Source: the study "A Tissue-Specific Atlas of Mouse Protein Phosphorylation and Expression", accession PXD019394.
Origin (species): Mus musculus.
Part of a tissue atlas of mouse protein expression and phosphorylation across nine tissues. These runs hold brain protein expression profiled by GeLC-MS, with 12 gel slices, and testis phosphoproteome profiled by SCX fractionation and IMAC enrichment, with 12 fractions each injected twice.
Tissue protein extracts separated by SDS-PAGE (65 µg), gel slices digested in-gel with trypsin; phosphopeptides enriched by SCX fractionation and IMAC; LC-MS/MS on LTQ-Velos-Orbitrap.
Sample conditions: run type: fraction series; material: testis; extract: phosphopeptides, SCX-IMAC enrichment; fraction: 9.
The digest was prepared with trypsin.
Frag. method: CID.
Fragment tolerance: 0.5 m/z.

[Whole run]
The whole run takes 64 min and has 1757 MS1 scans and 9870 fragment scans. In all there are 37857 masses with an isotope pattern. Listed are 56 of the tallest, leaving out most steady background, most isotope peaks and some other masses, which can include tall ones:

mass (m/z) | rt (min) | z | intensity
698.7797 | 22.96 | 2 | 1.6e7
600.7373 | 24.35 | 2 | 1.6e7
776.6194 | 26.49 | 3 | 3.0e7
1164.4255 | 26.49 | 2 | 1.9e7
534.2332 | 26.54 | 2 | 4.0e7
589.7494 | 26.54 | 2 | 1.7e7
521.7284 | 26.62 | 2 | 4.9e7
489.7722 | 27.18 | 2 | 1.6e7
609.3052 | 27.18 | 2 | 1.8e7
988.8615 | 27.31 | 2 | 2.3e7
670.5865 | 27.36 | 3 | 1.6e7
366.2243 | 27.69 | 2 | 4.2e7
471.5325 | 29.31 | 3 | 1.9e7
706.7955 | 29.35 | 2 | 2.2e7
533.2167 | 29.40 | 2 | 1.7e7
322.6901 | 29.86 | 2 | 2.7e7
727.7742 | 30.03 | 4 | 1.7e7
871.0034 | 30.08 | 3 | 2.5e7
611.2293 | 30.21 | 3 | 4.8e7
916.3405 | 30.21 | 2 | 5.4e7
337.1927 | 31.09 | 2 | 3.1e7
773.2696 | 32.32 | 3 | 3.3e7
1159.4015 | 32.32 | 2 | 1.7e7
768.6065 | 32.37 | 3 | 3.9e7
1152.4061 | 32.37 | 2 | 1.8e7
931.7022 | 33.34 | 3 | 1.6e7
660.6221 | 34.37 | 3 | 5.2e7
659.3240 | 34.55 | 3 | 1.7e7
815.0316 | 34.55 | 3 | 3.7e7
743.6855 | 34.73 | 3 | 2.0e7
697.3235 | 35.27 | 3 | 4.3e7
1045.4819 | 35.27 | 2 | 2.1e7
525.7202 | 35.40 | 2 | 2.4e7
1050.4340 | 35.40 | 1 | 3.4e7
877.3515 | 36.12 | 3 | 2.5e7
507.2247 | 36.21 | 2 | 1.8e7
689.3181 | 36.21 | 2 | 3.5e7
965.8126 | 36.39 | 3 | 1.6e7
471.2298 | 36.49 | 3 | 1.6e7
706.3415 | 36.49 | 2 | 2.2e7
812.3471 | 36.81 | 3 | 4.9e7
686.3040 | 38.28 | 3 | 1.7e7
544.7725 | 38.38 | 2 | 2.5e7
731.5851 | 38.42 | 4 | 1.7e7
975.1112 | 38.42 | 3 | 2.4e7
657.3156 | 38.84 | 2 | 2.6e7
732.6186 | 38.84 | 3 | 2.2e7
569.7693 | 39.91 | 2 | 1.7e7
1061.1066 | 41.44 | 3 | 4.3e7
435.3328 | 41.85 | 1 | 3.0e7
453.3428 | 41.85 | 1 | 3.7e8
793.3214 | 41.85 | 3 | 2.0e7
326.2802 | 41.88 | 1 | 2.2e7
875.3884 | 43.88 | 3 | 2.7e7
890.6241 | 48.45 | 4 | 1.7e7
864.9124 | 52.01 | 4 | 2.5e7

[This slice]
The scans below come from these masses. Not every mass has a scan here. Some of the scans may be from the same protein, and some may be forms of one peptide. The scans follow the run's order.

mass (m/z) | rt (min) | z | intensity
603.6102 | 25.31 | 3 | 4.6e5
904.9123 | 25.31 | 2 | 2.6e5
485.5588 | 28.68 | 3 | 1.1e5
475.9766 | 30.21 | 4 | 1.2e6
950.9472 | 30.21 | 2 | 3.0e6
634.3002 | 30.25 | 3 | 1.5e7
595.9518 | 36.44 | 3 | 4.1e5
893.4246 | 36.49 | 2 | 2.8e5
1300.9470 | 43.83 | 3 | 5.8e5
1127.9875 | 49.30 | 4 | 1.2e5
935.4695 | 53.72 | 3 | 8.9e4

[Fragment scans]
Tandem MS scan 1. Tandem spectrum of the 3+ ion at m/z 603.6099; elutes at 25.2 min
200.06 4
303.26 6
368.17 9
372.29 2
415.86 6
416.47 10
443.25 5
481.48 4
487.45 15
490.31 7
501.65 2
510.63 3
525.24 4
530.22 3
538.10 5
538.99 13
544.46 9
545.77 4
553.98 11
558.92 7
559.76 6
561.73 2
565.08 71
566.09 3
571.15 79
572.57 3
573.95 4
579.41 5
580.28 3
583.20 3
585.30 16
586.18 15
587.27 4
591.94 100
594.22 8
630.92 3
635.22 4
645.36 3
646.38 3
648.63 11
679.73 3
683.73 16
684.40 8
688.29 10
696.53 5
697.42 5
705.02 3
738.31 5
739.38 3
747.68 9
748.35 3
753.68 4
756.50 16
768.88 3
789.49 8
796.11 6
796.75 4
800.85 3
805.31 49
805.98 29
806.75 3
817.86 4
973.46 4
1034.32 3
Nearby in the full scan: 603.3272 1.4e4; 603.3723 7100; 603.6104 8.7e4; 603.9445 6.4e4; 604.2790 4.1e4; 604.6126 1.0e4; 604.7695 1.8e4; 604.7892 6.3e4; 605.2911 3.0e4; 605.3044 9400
Best match: AQDKPES[Phospho]PSGSTQIQR (98%)
Source protein: Unconventional myosin-IXb (Myo9b, Q9QY06)
Fragment ions:
200.06 b2
303.26 y2
416.47 y3
443.25 b4
487.45 y9^2
490.31 b10-98^2
544.46 y4
645.36 y5
648.63 b13-98^2
683.73 y12^2
688.29 b13-18^2
705.02 b14-98^2
756.50 y14-98^2
768.88 b15-98^2
789.49 y7
805.31 y14^2

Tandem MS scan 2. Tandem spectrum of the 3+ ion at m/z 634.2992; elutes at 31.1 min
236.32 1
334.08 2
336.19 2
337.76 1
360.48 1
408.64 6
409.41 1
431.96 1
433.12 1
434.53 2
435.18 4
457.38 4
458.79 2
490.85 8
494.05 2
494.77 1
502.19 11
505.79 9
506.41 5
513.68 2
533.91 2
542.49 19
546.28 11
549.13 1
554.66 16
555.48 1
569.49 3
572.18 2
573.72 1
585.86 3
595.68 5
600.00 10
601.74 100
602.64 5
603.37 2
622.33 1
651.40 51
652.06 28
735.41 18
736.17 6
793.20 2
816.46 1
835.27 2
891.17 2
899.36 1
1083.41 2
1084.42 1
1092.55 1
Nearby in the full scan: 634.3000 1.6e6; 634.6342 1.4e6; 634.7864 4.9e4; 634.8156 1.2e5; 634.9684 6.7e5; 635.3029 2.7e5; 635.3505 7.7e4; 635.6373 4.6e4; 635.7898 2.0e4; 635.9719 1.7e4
Best match: S[Phospho]PS[Phospho]PAPPPPPPPPPPRR (99%)
Source protein: Serine/arginine repetitive matrix protein 1 (Srrm1, Q52KI8)
Fragment ions:
334.08 b3-98
457.38 y8^2
490.85 y14^3
502.19 b5-98
505.79 y9^2
513.68 y15-98^3
554.66 y10^2
572.18 a5
600.00 b5
601.74 precursor-98^3
651.40 y12^2
735.41 y14^2
891.17 b8

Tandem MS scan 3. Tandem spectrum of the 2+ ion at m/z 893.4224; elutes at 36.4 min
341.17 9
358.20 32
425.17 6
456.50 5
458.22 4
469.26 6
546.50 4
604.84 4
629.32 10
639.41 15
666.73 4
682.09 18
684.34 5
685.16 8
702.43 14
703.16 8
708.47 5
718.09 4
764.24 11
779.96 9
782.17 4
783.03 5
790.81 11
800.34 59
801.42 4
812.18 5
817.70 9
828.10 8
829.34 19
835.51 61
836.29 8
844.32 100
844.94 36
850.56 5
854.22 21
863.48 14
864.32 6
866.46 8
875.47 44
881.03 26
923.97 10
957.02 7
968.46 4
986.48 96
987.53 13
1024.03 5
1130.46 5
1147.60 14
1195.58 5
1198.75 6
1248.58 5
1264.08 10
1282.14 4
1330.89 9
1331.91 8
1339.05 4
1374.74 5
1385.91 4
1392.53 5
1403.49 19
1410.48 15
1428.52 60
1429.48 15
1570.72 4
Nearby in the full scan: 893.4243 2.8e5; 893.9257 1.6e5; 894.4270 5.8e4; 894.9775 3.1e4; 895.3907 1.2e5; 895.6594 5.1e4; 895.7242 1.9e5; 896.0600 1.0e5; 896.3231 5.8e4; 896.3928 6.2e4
Best match: KSSSSS[Phospho]GVPYSPAIPNK (30%) or KSSSS[Phospho]SGVPYSPAIPNK (30%) or KSSS[Phospho]SSGVPYSPAIPNK (25%) or anything else (15%)
These differ only in where the modification sits.
Source protein: Exocyst complex component 7 (Exoc7, O35250)
Fragment ions (first sequence):
341.17 y3-17
358.20 y3
639.41 y6
684.34 b7-17
702.43 b8-98
708.47 y7-18
782.17 b8-18
800.34 b8
801.42 b8 13C
829.34 y16^2
844.32 precursor-98^2
968.46 y9-18
986.48 y9
987.53 y9 13C
1130.46 b11-17
1147.60 b11
1428.52 b14
1429.48 b14 13C
1570.72 y15

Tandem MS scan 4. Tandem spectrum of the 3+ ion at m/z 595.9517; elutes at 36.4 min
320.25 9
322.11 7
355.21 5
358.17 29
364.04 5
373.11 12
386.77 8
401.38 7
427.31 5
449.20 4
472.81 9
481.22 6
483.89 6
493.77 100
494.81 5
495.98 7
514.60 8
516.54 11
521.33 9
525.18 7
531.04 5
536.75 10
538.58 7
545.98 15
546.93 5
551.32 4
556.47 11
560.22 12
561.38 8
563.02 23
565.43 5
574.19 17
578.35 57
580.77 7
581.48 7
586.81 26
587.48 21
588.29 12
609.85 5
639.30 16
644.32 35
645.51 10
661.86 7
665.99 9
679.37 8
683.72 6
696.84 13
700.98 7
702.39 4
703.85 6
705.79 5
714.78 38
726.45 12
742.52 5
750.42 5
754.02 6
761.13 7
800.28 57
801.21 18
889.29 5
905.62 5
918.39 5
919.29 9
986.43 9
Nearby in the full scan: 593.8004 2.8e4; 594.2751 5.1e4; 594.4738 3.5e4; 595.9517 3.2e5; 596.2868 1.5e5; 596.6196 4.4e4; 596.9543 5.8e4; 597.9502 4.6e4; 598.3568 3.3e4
Best match: KSSSS[Phospho]SGVPYSPAIPNK (30%) or KSSS[Phospho]SSGVPYSPAIPNK (30%) or KSSSSS[Phospho]GVPYSPAIPNK (20%) or KSS[Phospho]SSSGVPYSPAIPNK (10%)
These differ only in where the modification sits.
Source protein: Exocyst complex component 7 (Exoc7, O35250)
Fragment ions (first sequence):
320.25 y6^2
358.17 y3
373.11 b4-17
449.20 b9^2
493.77 y9^2
574.19 b11^2 or b12-98^2
639.30 y6
644.32 b6
645.51 b6 13C
665.99 b14-98^2
702.39 b8-98
714.78 b14^2
726.45 y7
742.52 y14^2
800.28 b8
801.21 b8 13C
986.43 y9

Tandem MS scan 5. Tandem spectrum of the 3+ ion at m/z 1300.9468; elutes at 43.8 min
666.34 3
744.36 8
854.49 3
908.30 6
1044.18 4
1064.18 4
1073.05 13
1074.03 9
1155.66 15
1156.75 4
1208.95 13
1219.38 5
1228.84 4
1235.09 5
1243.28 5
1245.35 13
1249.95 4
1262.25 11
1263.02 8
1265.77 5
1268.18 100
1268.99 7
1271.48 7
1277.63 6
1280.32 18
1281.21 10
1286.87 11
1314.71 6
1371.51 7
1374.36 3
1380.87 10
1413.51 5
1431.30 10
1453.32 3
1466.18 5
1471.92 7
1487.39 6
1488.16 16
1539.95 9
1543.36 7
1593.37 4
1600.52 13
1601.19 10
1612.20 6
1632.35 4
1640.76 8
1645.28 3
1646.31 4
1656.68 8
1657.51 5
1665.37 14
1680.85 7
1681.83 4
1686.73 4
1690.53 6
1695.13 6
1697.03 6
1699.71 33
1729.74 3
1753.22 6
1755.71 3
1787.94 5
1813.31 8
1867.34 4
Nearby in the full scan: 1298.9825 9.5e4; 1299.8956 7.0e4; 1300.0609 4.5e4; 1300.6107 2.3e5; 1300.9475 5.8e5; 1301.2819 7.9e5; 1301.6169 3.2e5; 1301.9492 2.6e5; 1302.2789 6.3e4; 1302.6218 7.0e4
Best match: LYKS[Phospho]EPELTTVAEVDESNGEEKSEPVSETEAPVVK at M+1 (70%) or LY[Phospho]KSEPELTTVAEVDESN[Deamidated]GEEKSEPVSETEAPVVK (10%) or anything else (20%)
Source protein: Pleckstrin homology domain containing, family A member 5 (Plekha5, E9Q6H8), if the peptide is right
Fragment ions (first sequence):
854.49 y8-18
1073.05 y20^2
1155.66 y11
1156.75 y11 13C
1208.95 y33^3
1268.18 precursor-98^3
1280.32 y24^2
1314.71 b12-98
1487.39 y28^2
1600.52 y30^2
1640.76 b14
1645.28 b30-98^2
1680.85 b31-98^2
1699.71 y32-98^2
1755.71 b15

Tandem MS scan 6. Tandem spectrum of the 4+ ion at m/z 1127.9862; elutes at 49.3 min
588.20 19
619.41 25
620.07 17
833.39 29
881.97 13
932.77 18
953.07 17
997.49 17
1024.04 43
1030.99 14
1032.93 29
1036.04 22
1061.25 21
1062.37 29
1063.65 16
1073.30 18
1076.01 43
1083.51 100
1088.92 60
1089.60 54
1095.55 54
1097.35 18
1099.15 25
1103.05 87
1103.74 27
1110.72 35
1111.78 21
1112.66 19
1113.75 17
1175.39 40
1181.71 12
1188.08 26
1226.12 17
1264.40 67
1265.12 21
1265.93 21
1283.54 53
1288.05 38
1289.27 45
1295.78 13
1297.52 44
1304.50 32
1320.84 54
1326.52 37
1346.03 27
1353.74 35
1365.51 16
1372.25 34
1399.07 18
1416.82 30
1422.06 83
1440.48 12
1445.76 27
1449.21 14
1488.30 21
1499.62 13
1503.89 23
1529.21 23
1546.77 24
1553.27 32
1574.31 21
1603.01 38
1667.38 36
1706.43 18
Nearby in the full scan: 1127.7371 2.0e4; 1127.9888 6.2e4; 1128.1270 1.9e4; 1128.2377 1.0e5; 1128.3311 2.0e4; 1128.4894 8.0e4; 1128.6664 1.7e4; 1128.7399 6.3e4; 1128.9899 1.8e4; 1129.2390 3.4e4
Best match: MENGVLGNALEGVHVEEEEGEKTEDES[Phospho]LVENNDNVDEEAR at M+1 (40%) or MENGVLGNALEGVHVEEEEGEKT[Phospho]EDESLVENNDNVDEEAR at M+1 (25%) or MEN[Deamidated]GVLGNALEGVHVEEEEGEKTEDES[Phospho]LVENNDNVDEEAR (15%) or anything else (20%)
Source protein: Nuclear autoantigenic sperm protein (Nasp, Q99MD9)
Fragment ions (first sequence):
588.20 y10^2
619.41 y5
1061.25 y9
1175.39 y10
1264.40 b34^3
1289.27 y34^3
1297.52 b35^3
1304.50 y11
1365.51 y23^2
1416.82 y38^3
1445.76 y25-98^2
1499.62 y13-17
1553.27 b28^2
1603.01 b29^2
1667.38 b30^2
1706.43 y30-98^2

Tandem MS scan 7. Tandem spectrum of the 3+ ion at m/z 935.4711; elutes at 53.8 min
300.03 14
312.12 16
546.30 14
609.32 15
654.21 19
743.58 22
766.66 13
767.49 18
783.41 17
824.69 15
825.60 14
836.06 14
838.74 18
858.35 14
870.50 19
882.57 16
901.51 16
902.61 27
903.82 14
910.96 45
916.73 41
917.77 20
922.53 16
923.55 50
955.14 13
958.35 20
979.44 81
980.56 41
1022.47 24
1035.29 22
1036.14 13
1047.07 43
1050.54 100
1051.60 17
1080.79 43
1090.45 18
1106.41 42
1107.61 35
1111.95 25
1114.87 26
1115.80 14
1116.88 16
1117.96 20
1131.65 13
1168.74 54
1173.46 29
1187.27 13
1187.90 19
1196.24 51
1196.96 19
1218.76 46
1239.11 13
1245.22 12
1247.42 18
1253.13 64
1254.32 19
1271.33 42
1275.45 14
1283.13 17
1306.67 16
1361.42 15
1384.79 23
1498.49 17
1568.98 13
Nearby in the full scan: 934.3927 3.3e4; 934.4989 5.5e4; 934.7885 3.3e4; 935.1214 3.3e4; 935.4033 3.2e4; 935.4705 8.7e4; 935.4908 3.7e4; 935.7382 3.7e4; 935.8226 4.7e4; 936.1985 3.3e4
Best match: no peptide assigned

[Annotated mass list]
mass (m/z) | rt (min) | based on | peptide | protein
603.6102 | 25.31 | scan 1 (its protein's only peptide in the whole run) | AQDKPES[Phospho]PSGSTQIQR | Myo9b (rests on one peptide)
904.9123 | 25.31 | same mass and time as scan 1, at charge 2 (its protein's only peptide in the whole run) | AQDKPES[Phospho]PSGSTQIQR | Myo9b (rests on one peptide)
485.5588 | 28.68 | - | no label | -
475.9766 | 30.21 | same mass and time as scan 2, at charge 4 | S[Phospho]PS[Phospho]PAPPPPPPPPPPRR | Srrm1
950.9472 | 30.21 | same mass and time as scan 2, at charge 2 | S[Phospho]PS[Phospho]PAPPPPPPPPPPRR | Srrm1
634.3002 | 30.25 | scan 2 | S[Phospho]PS[Phospho]PAPPPPPPPPPPRR | Srrm1
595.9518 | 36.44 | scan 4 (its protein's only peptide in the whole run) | KSSSS[Phospho]SGVPYSPAIPNK (site uncertain) | Exoc7 (rests on one peptide)
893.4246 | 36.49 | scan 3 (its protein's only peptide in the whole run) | KSSSSS[Phospho]GVPYSPAIPNK (site uncertain) | Exoc7 (rests on one peptide)
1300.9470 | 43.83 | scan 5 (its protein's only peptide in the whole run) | LYKS[Phospho]EPELTTVAEVDESNGEEKSEPVSETEAPVVK at M+1 (uncertain) | Plekha5, if the peptide is right (rests on one peptide)
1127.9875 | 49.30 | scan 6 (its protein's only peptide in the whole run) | MENGVLGNALEGVHVEEEEGEKTEDES[Phospho]LVENNDNVDEEAR at M+1 (modification uncertain) | Nasp (rests on one peptide)
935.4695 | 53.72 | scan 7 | no label | -